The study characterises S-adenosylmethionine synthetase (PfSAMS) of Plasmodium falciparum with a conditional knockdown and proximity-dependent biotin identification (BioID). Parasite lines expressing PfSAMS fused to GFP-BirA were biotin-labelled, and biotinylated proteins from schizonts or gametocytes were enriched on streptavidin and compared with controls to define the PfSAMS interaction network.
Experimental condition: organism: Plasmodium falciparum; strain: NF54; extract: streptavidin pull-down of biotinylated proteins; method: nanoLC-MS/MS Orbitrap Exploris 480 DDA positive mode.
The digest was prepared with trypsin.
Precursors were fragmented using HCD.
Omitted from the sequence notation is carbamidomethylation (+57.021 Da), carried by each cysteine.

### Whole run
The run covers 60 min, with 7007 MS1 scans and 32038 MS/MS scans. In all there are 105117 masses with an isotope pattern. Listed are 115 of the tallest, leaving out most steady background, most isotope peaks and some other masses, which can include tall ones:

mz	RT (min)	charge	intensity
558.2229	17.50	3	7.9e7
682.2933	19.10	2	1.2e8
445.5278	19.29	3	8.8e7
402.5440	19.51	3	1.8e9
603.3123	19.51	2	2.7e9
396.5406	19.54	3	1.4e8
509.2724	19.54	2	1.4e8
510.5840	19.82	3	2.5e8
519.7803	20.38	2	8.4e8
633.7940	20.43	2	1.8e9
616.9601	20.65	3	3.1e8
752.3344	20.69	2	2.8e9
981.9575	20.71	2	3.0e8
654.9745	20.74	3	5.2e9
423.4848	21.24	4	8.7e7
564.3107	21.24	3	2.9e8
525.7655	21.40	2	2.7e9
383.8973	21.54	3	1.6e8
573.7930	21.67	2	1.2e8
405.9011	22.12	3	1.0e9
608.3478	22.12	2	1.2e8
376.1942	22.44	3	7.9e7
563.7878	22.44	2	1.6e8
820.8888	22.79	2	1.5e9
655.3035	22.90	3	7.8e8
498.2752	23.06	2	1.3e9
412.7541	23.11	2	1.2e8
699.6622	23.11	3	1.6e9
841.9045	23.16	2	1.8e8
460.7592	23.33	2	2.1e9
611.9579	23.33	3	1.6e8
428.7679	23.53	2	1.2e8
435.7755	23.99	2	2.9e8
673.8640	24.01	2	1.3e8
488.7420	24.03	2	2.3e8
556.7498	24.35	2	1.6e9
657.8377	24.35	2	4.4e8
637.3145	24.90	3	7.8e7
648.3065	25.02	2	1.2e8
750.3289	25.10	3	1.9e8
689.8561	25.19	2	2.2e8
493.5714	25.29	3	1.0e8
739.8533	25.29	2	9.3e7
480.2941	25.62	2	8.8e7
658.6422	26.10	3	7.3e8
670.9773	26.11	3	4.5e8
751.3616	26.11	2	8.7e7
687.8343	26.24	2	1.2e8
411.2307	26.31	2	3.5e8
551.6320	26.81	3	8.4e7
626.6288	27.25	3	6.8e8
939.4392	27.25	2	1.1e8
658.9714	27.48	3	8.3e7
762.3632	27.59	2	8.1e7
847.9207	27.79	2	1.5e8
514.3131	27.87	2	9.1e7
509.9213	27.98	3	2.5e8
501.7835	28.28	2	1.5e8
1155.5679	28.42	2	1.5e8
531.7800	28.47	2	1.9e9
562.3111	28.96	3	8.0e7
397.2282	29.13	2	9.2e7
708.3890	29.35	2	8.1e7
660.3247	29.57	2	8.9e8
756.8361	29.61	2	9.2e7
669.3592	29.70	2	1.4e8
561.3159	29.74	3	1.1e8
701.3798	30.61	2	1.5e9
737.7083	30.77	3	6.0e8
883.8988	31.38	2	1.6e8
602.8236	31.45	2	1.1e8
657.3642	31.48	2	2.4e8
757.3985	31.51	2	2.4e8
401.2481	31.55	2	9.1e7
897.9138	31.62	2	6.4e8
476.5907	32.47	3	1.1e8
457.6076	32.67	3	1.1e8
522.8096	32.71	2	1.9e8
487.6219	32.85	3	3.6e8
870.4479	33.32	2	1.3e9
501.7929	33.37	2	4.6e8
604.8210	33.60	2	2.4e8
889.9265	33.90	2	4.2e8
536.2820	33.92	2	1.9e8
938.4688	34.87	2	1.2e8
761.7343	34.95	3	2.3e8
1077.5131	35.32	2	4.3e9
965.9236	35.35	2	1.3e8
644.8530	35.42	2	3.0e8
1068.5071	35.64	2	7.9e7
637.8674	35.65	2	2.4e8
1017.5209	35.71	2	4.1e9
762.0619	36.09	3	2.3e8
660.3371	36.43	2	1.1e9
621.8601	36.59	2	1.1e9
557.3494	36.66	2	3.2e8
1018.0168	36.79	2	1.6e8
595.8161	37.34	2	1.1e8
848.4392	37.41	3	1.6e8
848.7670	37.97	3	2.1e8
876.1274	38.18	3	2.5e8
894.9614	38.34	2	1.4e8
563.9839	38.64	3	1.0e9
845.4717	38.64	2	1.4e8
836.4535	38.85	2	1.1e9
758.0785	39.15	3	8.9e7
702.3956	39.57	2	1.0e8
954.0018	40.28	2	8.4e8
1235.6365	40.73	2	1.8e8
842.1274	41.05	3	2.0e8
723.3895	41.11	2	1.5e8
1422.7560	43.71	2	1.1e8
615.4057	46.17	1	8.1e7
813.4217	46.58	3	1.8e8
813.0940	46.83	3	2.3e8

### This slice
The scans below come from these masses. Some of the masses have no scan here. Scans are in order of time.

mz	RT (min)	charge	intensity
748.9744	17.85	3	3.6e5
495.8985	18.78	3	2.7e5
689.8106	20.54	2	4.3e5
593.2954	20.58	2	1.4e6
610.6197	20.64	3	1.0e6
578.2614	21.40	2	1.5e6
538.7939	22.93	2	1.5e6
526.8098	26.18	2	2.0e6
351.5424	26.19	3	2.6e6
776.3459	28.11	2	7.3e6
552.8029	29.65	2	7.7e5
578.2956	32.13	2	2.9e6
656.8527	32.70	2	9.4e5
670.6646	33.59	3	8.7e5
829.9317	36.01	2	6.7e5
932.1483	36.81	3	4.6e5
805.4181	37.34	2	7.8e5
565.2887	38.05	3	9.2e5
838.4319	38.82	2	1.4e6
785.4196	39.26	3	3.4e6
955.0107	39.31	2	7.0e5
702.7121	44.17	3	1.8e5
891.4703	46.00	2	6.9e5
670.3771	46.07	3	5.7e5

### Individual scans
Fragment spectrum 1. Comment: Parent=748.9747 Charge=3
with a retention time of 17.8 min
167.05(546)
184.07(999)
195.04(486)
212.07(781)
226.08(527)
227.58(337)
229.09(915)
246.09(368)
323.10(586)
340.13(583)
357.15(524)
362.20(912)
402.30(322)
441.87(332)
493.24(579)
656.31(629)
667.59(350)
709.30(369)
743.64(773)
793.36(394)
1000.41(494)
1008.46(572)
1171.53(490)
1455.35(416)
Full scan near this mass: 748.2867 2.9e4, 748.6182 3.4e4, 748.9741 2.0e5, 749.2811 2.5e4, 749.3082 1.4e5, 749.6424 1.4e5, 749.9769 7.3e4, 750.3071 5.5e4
Top hit: NNQNMNNDEYTNHYMSQK
How sure: probable, 90%
Interpreted peaks: b2-17 212.07; b2 229.09; internal-NM 246.09; b3-17 340.13; b3 357.15; y3 362.20; y4 493.24; y5 656.31; y6 793.36; y16-17(2+) 1000.41; y8 1008.46; y9 1171.53

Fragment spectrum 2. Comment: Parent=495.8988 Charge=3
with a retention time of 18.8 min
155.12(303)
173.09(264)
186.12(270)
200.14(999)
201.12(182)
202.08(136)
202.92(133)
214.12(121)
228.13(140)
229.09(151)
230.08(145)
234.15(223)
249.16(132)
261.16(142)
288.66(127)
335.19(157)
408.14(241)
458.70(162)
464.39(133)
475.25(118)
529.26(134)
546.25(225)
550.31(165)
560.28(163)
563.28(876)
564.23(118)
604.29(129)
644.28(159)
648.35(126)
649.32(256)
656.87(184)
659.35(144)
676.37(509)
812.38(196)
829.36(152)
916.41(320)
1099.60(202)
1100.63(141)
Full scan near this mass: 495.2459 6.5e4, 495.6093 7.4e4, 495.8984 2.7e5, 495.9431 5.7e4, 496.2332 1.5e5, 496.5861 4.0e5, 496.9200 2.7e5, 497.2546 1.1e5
Top hit: NINDLSNADHMNK
How sure: confident, 99%
Interpreted peaks: a2 200.14; b2 228.13; y2 261.16; y8(2+) 458.70; y4 529.26; y5 644.28; y7 829.36; y8 916.41
Another precursor seems to contribute: IKDEYYINNTSK [z=3] - y2 234.15; y3 335.19; y5 563.28; b5 649.32; b6 812.38

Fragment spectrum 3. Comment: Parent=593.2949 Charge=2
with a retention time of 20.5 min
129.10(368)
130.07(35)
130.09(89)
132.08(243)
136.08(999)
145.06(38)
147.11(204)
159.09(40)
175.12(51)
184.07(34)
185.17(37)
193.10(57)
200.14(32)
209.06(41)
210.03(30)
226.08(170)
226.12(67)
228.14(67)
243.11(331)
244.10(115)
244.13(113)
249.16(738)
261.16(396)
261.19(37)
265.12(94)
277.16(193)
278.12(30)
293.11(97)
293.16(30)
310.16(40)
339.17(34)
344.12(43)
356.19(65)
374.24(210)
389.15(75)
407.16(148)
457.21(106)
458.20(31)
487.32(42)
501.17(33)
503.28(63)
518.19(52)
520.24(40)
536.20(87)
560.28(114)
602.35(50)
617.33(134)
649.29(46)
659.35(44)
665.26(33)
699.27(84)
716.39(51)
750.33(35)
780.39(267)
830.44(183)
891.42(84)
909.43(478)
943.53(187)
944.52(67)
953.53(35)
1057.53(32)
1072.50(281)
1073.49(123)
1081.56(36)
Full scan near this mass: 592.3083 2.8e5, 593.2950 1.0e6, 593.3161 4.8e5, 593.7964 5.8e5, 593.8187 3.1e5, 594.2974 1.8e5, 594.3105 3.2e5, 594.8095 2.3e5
Top hit: IYEYNEINK
How sure: confident, 99%
Interpreted peaks: y1-18 129.10; y1-17 130.09; immonium Y 136.08; y1 147.11; internal-IN-28 200.14; internal-IN 228.14; a2 249.16; y2 261.16; internal-YE-28 265.12; b2 277.16; internal-YN 278.12; internal-YE 293.11; y3 374.24; internal-EYN-18 389.15; internal-EYN 407.16; y4 503.28; internal-YNEI 520.24; internal-EYNE 536.20; y5 617.33; y6 780.39; y7-18 891.42; y7 909.43; y8 1072.50
Another precursor seems to contribute: NQINNDLINK [z=2] - b2 243.11; b3 356.19; y4 487.32; y5 602.35; y6 716.39; y7 830.44; y8 943.53

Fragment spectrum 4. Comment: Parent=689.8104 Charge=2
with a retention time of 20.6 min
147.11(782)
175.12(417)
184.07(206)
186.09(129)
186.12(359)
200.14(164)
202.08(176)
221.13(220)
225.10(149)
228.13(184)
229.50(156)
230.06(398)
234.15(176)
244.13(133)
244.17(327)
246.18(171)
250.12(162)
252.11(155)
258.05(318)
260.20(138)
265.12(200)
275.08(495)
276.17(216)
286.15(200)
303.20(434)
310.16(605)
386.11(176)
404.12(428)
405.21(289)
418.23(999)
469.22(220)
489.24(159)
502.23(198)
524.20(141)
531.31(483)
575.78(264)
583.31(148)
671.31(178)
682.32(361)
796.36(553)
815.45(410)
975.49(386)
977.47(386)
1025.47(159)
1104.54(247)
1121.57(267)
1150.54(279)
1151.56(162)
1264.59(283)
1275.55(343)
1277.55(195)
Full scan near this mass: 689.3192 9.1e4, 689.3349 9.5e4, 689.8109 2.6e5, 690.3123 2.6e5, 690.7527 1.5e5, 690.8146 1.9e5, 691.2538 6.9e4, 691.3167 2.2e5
Top hit: CNECGNIIN[Deamidated]GVK
How sure: confident, 99%
Interpreted peaks: y1 147.11; y2 246.18; b2-17 258.05; b2 275.08; y3 303.20; b3-18 386.11; b3 404.12; y4 418.23; y5 531.31; y9 975.49; y10 1104.54

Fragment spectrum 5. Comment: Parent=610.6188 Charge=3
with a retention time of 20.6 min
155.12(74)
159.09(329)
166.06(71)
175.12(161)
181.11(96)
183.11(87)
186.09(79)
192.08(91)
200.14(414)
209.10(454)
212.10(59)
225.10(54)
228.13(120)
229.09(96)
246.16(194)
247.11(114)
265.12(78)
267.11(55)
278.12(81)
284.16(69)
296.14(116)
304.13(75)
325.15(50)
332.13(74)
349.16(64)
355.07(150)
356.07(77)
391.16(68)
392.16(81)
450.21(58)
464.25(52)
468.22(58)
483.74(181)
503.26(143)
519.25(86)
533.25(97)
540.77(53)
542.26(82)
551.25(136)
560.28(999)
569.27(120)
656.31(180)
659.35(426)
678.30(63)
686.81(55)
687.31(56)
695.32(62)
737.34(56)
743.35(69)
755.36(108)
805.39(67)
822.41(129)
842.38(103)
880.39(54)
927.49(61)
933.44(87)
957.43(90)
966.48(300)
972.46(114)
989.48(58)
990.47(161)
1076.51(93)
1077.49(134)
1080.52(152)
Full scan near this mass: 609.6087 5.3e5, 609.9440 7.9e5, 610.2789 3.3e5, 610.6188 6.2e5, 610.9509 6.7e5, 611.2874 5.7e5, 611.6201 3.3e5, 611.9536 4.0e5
Top hit: NLNNYMNPNVHNTER
How sure: probable, 90%
Interpreted peaks: y1 175.12; a2 200.14; b2 228.13; b3-17 325.15; internal-NNY 392.16; y8(2+) 483.74; y4 519.25; y9(2+) 540.77; y5 656.31; y8 966.48; y9 1080.52

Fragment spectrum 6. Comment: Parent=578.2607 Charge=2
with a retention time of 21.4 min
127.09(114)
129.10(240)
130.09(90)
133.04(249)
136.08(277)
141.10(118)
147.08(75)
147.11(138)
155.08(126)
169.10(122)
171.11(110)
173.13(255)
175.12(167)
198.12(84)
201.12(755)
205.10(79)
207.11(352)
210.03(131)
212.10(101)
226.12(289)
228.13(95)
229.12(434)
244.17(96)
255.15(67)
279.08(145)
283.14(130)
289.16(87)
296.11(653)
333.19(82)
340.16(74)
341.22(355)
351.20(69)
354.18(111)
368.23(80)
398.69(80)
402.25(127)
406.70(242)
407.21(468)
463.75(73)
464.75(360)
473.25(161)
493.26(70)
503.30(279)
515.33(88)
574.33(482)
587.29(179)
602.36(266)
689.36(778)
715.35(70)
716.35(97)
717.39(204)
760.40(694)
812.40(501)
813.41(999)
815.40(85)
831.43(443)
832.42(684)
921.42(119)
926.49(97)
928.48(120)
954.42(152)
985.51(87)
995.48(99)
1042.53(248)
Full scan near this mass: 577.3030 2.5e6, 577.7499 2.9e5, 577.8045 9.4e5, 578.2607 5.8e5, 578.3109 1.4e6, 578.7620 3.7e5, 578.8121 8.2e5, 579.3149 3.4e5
Top hit: CYDDSIINR
How sure: confident, 99%
Interpreted peaks: a1 133.04; immonium Y 136.08; y1 175.12; y2 289.16; a2 296.11; internal-IIN 341.22; y3 402.25; y4 515.33; y5 602.36; y6 717.39; y7-17 815.40; y7 832.42; y8 995.48
Another precursor seems to contribute: DILPQNPSNR [z=2] - b2 229.12; y4 473.25; y5 587.29; y6 715.35; y7 812.40

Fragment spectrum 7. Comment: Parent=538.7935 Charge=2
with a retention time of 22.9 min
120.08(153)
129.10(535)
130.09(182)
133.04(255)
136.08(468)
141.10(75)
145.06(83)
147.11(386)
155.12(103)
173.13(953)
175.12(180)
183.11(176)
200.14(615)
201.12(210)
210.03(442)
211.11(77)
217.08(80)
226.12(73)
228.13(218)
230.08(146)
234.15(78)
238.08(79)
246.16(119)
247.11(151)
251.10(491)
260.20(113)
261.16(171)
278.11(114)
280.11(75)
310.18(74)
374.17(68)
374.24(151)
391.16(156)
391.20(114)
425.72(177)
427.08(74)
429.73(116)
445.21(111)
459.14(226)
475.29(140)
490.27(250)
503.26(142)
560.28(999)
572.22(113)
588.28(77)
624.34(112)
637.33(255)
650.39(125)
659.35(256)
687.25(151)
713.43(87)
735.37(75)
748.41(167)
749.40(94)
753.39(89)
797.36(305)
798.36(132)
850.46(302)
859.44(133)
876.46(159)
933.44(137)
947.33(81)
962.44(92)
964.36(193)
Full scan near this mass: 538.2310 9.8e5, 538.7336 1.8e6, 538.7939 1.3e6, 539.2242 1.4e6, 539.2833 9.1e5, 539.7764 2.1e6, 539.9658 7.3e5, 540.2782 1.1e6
Top hit: SIQCITLNK
How sure: confident, 99%
Interpreted peaks: y1-18 129.10; y1-17 130.09; immonium C(cam) 133.04; y1 147.11; a2 173.13; b2-18 183.11; b2 201.12; y2 261.16; y3 374.24; y7-18(2+) 429.73; y4 475.29; y6 748.41; y7-17 859.44; y7 876.46

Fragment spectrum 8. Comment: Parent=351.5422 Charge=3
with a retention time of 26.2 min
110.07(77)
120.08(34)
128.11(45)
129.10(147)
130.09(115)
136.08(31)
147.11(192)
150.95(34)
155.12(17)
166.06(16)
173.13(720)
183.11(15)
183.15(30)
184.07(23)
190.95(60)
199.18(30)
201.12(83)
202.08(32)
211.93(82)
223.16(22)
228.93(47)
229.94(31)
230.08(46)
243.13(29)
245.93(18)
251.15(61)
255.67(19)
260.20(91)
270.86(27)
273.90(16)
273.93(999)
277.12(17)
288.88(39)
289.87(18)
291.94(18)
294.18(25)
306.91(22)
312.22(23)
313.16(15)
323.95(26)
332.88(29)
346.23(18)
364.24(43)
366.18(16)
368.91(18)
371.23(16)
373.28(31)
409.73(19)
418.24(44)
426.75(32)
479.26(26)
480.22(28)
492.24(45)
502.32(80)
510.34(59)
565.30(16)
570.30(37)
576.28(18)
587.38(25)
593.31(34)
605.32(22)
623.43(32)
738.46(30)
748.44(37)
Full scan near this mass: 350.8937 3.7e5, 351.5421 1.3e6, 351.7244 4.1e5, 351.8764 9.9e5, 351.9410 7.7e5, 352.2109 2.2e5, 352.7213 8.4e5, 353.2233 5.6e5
Top hit: SINDLHLIK
How sure: confident, 99%
Interpreted peaks: immonium H 110.07; y1-18 129.10; y1-17 130.09; y1 147.11; a2 173.13; b2-18 183.11; b2 201.12; y4(2+) 255.67; y2 260.20; y5(2+) 312.22; internal-LHL 364.24; internal-DLH 366.18; y3 373.28; y7-17(2+) 418.24; y7(2+) 426.75; internal-DLHL 479.26; internal-NDLH 480.22; y4 510.34; y5 623.43; y6 738.46

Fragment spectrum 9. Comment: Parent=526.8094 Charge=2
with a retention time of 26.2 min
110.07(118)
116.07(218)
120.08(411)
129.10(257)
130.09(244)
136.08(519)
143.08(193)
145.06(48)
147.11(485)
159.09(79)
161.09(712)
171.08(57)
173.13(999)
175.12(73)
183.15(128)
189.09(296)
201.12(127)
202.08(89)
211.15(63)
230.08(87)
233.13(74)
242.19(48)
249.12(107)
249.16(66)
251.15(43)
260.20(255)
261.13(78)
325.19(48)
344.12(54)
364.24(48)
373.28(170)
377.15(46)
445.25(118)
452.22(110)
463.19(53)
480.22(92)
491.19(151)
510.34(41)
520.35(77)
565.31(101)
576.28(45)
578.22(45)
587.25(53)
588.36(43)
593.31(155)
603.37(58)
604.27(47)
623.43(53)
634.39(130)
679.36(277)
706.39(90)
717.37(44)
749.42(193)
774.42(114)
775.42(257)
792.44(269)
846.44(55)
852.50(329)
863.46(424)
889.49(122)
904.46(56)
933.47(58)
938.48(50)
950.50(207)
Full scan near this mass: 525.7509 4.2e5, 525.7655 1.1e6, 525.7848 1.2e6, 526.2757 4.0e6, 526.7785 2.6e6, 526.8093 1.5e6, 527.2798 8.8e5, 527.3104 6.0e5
Same neutral mass as scan 8, at another charge and at about the same time. Shared peaks include that scan's b2, y1, y2, y3, y4 and y5.
Top hit: SINDLHLIK
How sure: confident, 99%
Interpreted peaks: immonium H 110.07; y1-18 129.10; y1-17 130.09; y1 147.11; a2 173.13; b2 201.12; y2-18 242.19; y2 260.20; internal-LHL 364.24; y3 373.28; b8-17(2+) 445.25; internal-NDLH 480.22; y4 510.34; y5 623.43; b7-18 775.42; y7 852.50
Another precursor seems to contribute: YPLNLYNR [z=2] - y1 175.12; b2 261.13; y3 452.22; y4 565.31; y5 679.36; y6 792.44; y7 889.49

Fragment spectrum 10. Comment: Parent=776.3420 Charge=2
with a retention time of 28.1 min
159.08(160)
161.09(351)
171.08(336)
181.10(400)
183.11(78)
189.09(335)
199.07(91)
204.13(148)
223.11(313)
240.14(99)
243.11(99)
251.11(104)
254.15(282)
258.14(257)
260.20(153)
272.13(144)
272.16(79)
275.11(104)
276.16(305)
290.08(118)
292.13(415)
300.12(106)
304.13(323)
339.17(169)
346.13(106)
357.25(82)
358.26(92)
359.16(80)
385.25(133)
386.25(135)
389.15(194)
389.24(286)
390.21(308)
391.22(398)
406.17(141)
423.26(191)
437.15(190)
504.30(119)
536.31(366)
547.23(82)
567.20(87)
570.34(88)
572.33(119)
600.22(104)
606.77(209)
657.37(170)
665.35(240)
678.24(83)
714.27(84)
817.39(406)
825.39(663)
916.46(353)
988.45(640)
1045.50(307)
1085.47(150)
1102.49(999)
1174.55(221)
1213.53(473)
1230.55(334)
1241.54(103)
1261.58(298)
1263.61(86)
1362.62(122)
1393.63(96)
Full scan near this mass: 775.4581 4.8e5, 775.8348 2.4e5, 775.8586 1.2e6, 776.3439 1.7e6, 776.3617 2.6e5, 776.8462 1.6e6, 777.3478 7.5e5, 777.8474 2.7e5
Top hit: ASYQNYCEFLEK
How sure: confident, 99%
Interpreted peaks: b2 159.08; y2-18 258.14; y2 276.16; b3-18 304.13; y3 389.24; internal-YQN 406.17; y4 536.31; internal-YCEF 600.22; y9-18(2+) 606.77; y5 665.35; y6 825.39; y7 988.45; y8-17 1085.47; y8 1102.49; y9-17 1213.53; y9 1230.55; y10 1393.63

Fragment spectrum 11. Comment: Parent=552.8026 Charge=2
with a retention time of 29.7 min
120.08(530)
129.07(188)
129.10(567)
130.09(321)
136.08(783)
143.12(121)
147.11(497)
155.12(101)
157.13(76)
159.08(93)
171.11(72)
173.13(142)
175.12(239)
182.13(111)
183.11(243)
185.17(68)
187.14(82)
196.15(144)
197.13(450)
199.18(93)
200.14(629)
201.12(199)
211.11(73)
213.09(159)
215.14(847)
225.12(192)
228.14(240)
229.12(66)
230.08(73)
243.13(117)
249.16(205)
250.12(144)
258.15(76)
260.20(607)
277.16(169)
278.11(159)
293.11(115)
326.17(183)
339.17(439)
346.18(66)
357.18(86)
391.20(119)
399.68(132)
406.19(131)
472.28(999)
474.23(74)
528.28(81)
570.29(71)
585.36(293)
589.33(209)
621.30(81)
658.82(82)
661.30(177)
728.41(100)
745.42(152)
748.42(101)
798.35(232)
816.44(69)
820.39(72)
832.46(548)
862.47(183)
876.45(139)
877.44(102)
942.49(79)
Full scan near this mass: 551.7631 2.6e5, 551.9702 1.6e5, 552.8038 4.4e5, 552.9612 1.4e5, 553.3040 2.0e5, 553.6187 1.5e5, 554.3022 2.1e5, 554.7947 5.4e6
Top hit: EINYIPDIK
How sure: confident, 99%
Interpreted peaks: y1-18 129.10; y1-17 130.09; immonium Y 136.08; y1 147.11; a2 215.14; b2-18 225.12; b2 243.13; y2 260.20; internal-IPD 326.17; b3-18 339.17; b3 357.18; internal-INY 391.20; y4 472.28; y5 585.36; y6 748.42; y7 862.47

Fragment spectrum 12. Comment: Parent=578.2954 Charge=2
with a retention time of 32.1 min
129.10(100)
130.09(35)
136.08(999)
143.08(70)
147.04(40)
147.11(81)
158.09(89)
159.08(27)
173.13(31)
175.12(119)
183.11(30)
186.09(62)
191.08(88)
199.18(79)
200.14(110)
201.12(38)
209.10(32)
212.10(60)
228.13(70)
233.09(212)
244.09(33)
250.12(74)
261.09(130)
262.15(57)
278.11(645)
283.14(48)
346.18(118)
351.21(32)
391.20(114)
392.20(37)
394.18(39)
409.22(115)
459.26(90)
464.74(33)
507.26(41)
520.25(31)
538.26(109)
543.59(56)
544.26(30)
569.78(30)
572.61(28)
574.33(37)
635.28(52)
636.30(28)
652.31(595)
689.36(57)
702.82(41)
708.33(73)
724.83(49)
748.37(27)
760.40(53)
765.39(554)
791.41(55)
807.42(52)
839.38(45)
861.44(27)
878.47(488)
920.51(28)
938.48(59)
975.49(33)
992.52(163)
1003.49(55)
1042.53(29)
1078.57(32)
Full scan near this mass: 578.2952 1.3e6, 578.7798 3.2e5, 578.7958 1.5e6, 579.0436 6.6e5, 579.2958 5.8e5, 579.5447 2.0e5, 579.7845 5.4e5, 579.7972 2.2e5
Top hit: YNLLNEFSR
How sure: confident, 99%
Interpreted peaks: immonium Y 136.08; y1-17 158.09; y1 175.12; internal-NL-28 200.14; internal-NL 228.13; internal-NE 244.09; a2 250.12; b2-17 261.09; y2 262.15; b2 278.11; y3-17 392.20; y3 409.22; y4-18 520.25; y4 538.26; precursor-17(2+) 569.78; y5-17 635.28; y5 652.31; y6-17 748.37; y6 765.39; y7-17 861.44; y7 878.47; y8-17 975.49; y8 992.52

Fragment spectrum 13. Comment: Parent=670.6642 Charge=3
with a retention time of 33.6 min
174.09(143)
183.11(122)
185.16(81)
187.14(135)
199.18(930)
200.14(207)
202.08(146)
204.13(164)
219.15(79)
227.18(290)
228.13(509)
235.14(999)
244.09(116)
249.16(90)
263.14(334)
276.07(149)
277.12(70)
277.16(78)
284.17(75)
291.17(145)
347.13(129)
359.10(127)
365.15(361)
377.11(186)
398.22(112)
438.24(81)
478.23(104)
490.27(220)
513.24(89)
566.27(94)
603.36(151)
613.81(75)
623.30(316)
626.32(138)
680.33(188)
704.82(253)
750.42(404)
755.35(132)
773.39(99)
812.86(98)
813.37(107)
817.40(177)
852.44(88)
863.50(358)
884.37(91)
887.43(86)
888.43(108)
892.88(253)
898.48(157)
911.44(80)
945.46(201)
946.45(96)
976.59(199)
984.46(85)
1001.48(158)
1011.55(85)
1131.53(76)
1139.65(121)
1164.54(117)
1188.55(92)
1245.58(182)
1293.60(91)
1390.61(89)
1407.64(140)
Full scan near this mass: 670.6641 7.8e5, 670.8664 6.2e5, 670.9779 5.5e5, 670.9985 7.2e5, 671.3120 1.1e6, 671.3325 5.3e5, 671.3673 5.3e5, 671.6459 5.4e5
Top hit: YVLNINEYNNFLDNHK
How sure: confident, 99%
Interpreted peaks: a2 235.14; b2 263.14; y2 284.17; y3 398.22; b4 490.27; y4 513.24; b5 603.36; y5 626.32; y6 773.39; y7 887.43; y8-17 984.46; y8 1001.48; y9 1164.54; y10 1293.60; y11-17 1390.61; y11 1407.64
Another precursor seems to contribute: IICDTYGGWGAHGGGAFSGK [z=3] - y2 204.13; b2 227.18; y3 291.17; y4 438.24; y9 817.40; y10 888.43; y12 1131.53; y13 1188.55; y14 1245.58

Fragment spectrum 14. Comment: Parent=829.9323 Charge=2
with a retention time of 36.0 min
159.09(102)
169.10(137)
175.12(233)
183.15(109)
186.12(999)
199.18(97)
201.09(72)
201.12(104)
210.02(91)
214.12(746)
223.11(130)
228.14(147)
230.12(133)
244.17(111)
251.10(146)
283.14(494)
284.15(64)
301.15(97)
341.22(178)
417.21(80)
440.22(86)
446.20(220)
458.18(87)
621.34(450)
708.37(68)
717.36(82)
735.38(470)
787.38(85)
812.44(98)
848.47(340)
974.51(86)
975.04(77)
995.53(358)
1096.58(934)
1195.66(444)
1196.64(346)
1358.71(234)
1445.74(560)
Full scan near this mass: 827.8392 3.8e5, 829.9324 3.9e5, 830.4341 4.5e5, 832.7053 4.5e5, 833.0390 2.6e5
Top hit: NVSYVTFLNPSYVR
How sure: confident, 99%
Interpreted peaks: y1 175.12; a2 186.12; internal-VT 201.12; b2 214.12; internal-SY-28 223.11; internal-LN 228.14; internal-SY 251.10; b3-18 283.14; b3 301.15; b4-18 446.20; y5 621.34; y6 735.38; y7 848.47; y8 995.53; y9 1096.58; y10 1195.66; y11 1358.71; y12 1445.74

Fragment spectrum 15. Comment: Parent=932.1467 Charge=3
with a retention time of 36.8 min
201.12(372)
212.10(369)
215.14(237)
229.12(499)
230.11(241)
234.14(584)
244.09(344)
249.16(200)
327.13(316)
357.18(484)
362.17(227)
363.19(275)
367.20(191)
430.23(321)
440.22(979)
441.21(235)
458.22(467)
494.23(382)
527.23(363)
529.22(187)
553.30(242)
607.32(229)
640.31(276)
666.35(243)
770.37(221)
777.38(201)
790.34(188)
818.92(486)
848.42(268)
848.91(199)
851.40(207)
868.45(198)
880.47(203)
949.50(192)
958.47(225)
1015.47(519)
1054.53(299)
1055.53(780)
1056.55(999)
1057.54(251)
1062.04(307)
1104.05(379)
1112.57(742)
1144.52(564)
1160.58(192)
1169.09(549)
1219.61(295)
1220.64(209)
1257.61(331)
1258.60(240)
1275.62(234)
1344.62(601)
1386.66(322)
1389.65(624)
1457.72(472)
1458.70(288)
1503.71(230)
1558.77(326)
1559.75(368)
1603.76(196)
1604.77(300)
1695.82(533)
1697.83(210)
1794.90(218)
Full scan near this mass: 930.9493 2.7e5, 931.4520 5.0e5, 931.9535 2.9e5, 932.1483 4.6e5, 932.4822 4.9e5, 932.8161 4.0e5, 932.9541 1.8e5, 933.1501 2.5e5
Top hit: LDQTITSIQVHTLSIEGTSYLMESK
How sure: confident, 99%
Interpreted peaks: a2 201.12; internal-QT-18 212.10; internal-TI 215.14; b2 229.12; internal-QT 230.11; y2 234.14; internal-DQ 244.09; b3 357.18; y3 363.19; a4 430.23; b4-18 440.22; b4 458.22; y4 494.23; b5-18 553.30; y5 607.32; y6 770.37; y15(2+) 848.42; y8 958.47; y9 1015.47; y19(2+) 1062.04; y20-17(2+) 1104.05; y20(2+) 1112.57; y10 1144.52; y21-17(2+) 1160.58; y21(2+) 1169.09; y22(2+) 1219.61; y11 1257.61; y12 1344.62; y13 1457.72; y14 1558.77; y15 1695.82; y16 1794.90
Another precursor seems to contribute: FSLEDNTPAFVICYGK [z=2] - y3 367.20; y4 527.23; y5 640.31; y9 1054.53

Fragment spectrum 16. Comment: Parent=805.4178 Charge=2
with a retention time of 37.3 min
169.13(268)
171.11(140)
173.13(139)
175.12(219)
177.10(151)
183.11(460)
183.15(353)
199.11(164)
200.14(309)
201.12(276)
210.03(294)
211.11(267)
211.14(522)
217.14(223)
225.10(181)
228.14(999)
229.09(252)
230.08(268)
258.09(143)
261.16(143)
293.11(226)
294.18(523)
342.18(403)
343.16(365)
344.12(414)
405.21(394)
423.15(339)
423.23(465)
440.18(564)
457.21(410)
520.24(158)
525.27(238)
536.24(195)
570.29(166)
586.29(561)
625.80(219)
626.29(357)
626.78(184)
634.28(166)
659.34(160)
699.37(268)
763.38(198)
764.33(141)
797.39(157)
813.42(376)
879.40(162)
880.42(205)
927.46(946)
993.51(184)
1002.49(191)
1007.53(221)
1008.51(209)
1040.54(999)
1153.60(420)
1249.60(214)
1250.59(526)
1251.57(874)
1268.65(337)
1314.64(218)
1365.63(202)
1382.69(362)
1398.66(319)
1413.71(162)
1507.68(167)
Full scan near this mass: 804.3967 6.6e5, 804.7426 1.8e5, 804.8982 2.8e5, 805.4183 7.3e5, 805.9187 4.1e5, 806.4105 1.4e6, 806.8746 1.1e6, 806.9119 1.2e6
Top hit: LNNDLLNNLYEFK
How sure: confident, 99%
Interpreted peaks: a2 200.14; b2-17 211.11; b2 228.14; internal-NN 229.09; internal-ND 230.08; internal-YE 293.11; y2 294.18; b3 342.18; internal-NDL 343.16; internal-NND 344.12; y3-18 405.21; y3 423.23; b4-17 440.18; b4 457.21; internal-NLYE 520.24; b5 570.29; y4 586.29; y5 699.37; y6 813.42; y7 927.46; y8 1040.54; y10 1268.65; y11 1382.69

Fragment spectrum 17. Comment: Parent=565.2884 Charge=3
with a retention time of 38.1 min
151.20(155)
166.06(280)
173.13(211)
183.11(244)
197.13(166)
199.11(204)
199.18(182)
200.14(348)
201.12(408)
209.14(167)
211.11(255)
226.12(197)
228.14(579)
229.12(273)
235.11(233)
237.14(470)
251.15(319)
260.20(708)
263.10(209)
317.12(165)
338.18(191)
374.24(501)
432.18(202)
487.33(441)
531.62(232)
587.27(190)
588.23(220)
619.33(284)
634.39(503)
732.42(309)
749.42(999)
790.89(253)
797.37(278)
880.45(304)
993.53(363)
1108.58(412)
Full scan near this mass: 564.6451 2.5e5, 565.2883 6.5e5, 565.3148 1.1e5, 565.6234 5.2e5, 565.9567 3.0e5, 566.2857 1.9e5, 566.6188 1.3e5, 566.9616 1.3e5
Top hit: LNDDKDLMDFLNIK
How sure: confident, 99%
Interpreted peaks: a2 200.14; internal-DL-28 201.12; b2-17 211.11; b2 228.14; internal-DL 229.12; internal-DF-28 235.11; y2 260.20; internal-DF 263.10; y3 374.24; y4 487.33; y5 634.39; y6 749.42; y13(2+) 790.89; b7-17 797.37; y9 1108.58

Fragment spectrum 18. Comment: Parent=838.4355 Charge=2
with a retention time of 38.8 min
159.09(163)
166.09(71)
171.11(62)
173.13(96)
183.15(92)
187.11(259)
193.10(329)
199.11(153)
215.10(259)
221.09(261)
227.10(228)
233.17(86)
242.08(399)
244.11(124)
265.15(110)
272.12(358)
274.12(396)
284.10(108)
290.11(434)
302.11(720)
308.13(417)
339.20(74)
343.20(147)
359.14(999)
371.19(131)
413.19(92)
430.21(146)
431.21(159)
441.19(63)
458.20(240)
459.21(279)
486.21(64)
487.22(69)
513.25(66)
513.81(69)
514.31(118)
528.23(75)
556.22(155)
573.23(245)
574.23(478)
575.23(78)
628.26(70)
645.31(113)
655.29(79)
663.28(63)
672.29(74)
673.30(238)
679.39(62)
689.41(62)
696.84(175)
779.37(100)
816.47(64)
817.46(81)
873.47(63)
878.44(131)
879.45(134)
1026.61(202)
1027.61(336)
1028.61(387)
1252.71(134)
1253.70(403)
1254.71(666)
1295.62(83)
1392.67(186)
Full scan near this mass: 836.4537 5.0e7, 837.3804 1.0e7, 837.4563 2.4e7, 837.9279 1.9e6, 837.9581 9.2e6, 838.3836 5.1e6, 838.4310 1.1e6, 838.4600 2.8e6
Top hit: GIIPGSYDYLSSYLK
How sure: probable, 90%
Interpreted peaks: b2 171.11; y12(2+) 696.84; y7 873.47; y11 1295.62; y12 1392.67

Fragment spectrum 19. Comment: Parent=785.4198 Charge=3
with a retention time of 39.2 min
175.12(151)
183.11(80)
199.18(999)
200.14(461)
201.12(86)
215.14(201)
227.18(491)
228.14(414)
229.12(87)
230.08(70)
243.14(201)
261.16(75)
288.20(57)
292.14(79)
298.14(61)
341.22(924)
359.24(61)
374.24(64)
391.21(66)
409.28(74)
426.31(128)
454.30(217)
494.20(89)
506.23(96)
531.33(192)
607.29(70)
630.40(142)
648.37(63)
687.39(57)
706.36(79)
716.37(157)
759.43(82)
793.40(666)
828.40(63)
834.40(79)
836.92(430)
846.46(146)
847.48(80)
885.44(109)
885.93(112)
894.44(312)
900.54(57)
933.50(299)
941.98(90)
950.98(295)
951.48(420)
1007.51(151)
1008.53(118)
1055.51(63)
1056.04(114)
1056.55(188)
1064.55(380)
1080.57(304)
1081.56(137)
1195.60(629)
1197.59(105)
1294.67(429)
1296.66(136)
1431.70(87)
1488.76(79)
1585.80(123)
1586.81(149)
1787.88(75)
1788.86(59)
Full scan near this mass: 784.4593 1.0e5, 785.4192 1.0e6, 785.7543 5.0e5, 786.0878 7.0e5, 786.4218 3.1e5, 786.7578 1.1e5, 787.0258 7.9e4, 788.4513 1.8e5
Top hit: INIIDTPGHVDFTAEVEKSLR
How sure: likely, 80%
Interpreted peaks: y1 175.12; a2 200.14; b2 228.14; y2 288.20; internal-PGH 292.14; b3 341.22; internal-PGHV 391.21; a4 426.31; b4 454.30; internal-PGHVD 506.23; y17-18(2+) 941.98; y17(2+) 950.98; y17(2+)+i 951.48; y18(2+) 1007.51; b20-18(2+) 1081.56; y11 1294.67

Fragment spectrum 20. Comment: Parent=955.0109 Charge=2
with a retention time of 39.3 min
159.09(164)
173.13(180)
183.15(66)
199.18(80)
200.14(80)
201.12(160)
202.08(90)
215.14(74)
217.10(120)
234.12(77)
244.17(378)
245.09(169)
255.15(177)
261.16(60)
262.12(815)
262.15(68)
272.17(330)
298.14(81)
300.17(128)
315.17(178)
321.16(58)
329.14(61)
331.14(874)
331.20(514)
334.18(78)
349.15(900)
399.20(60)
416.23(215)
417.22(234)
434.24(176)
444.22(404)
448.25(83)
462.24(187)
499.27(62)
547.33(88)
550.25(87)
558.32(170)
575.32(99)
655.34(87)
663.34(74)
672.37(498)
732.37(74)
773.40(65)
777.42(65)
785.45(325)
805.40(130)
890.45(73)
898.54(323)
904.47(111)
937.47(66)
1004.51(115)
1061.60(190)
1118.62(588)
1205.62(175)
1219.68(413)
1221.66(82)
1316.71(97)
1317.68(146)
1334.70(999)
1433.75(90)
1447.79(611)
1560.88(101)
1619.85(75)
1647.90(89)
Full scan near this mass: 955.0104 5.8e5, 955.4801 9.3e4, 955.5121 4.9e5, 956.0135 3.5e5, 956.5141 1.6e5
Top hit: FNSLIDTGYLINNISPK
How sure: confident, 99%
Interpreted peaks: internal-SL-28 173.13; internal-SL 201.12; internal-NS 202.08; a2 234.12; y2 244.17; b2-17 245.09; b2 262.12; internal-NSL 315.17; a3 321.16; b3-18 331.14; y3 331.20; internal-GYL 334.18; b3 349.15; a4 434.24; b4-18 444.22; b4 462.24; y5 558.32; b5 575.32; y6-17 655.34; y6 672.37; y7 785.45; y8 898.54; y9 1061.60; y10 1118.62; y11 1219.68; y12-17 1317.68; y12 1334.70; y13 1447.79; y14 1560.88; y15 1647.90

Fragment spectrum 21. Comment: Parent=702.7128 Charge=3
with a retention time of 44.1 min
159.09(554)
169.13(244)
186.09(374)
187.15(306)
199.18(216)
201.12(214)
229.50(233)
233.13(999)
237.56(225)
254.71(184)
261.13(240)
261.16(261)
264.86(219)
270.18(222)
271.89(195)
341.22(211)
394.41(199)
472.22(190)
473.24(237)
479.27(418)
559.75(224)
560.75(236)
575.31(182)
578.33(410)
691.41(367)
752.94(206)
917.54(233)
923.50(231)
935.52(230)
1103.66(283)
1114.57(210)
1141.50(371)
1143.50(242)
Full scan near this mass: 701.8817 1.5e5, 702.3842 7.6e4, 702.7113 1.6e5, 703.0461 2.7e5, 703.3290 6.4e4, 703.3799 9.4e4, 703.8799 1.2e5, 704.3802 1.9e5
Top hit: M[Oxidation]INEEELKDAIILVFANK
How sure: probable, 90%
Interpreted peaks: a2 233.13; b2 261.13; y2 261.16; y4 479.27; b9(2+) 559.75; y5 578.33; y6 691.41; b16(2+) 923.50; y10 1103.66

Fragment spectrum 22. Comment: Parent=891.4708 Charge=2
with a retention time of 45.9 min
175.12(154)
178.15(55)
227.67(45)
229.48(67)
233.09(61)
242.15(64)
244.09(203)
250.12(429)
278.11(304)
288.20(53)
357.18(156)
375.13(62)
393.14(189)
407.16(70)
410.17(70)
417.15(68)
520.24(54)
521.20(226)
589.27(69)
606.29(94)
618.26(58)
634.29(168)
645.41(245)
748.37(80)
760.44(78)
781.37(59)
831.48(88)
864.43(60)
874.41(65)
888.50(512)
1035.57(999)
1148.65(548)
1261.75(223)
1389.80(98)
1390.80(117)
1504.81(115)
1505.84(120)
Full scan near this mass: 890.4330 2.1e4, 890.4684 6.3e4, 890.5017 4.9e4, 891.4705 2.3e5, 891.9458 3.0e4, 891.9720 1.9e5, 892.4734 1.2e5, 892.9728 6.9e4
Top hit: NYDQLIFGADIMLLR
How sure: confident, 99%
Interpreted peaks: y1 175.12; internal-QL 242.15; internal-DQ 244.09; a2 250.12; b2 278.11; y2 288.20; internal-DQL 357.18; b3-18 375.13; b3 393.14; internal-YDQ 407.16; b4 521.20; a5 606.29; b5 634.29; y5 645.41; y6 760.44; y7 831.48; y8 888.50; y9 1035.57; y10 1148.65; y11 1261.75; y12 1389.80; y12+i 1390.80; y13 1504.81

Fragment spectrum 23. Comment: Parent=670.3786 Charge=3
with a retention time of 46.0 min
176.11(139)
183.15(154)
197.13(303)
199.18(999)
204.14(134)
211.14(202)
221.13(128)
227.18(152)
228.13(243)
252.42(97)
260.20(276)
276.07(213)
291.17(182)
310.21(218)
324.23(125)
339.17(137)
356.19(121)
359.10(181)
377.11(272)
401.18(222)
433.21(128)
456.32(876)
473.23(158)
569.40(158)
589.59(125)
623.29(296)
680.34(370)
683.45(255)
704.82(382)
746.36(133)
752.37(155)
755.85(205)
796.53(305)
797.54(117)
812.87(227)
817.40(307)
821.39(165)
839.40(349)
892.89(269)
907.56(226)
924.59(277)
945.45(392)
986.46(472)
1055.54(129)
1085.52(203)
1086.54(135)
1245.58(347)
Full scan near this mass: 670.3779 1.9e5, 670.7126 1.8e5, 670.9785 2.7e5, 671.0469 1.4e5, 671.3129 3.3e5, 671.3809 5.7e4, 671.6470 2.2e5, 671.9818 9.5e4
Top hit: KVDFFDSFVQLNIPVLK
How sure: confident, 99%
Interpreted peaks: b2-17 211.14; y2 260.20; internal-IPV 310.21; internal-QLN 356.19; y4 456.32; y5 569.40; y6 683.45; b6 752.37; y7 796.53; b7-18 821.39; b7 839.40; y8-17 907.56; y8 924.59; b8 986.46; b9 1085.52
Another precursor seems to contribute: IICDTYGGWGAHGGGAFSGK [z=3] - y2 204.14; b2 227.18; y3 291.17; y8 680.34; y9 817.40; y11 945.45; y14 1245.58

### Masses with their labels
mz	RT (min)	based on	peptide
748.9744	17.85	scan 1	NNQNMNNDEYTNHYMSQK
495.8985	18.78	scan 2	NINDLSNADHMNK
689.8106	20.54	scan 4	CNECGNIIN[Deamidated]GVK
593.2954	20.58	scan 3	IYEYNEINK
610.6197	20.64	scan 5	NLNNYMNPNVHNTER
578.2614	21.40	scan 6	CYDDSIINR
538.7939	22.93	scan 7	SIQCITLNK
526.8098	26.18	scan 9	SINDLHLIK
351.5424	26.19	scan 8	SINDLHLIK
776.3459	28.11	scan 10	ASYQNYCEFLEK
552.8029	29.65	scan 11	EINYIPDIK
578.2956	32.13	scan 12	YNLLNEFSR
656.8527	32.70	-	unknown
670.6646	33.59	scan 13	YVLNINEYNNFLDNHK
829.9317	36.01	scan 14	NVSYVTFLNPSYVR
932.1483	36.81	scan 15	LDQTITSIQVHTLSIEGTSYLMESK
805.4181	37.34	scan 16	LNNDLLNNLYEFK
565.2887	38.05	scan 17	LNDDKDLMDFLNIK
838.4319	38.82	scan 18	GIIPGSYDYLSSYLK
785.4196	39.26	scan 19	INIIDTPGHVDFTAEVEKSLR (uncertain)
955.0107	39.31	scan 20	FNSLIDTGYLINNISPK
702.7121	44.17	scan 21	M[Oxidation]INEEELKDAIILVFANK
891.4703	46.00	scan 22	NYDQLIFGADIMLLR
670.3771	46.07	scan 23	KVDFFDSFVQLNIPVLK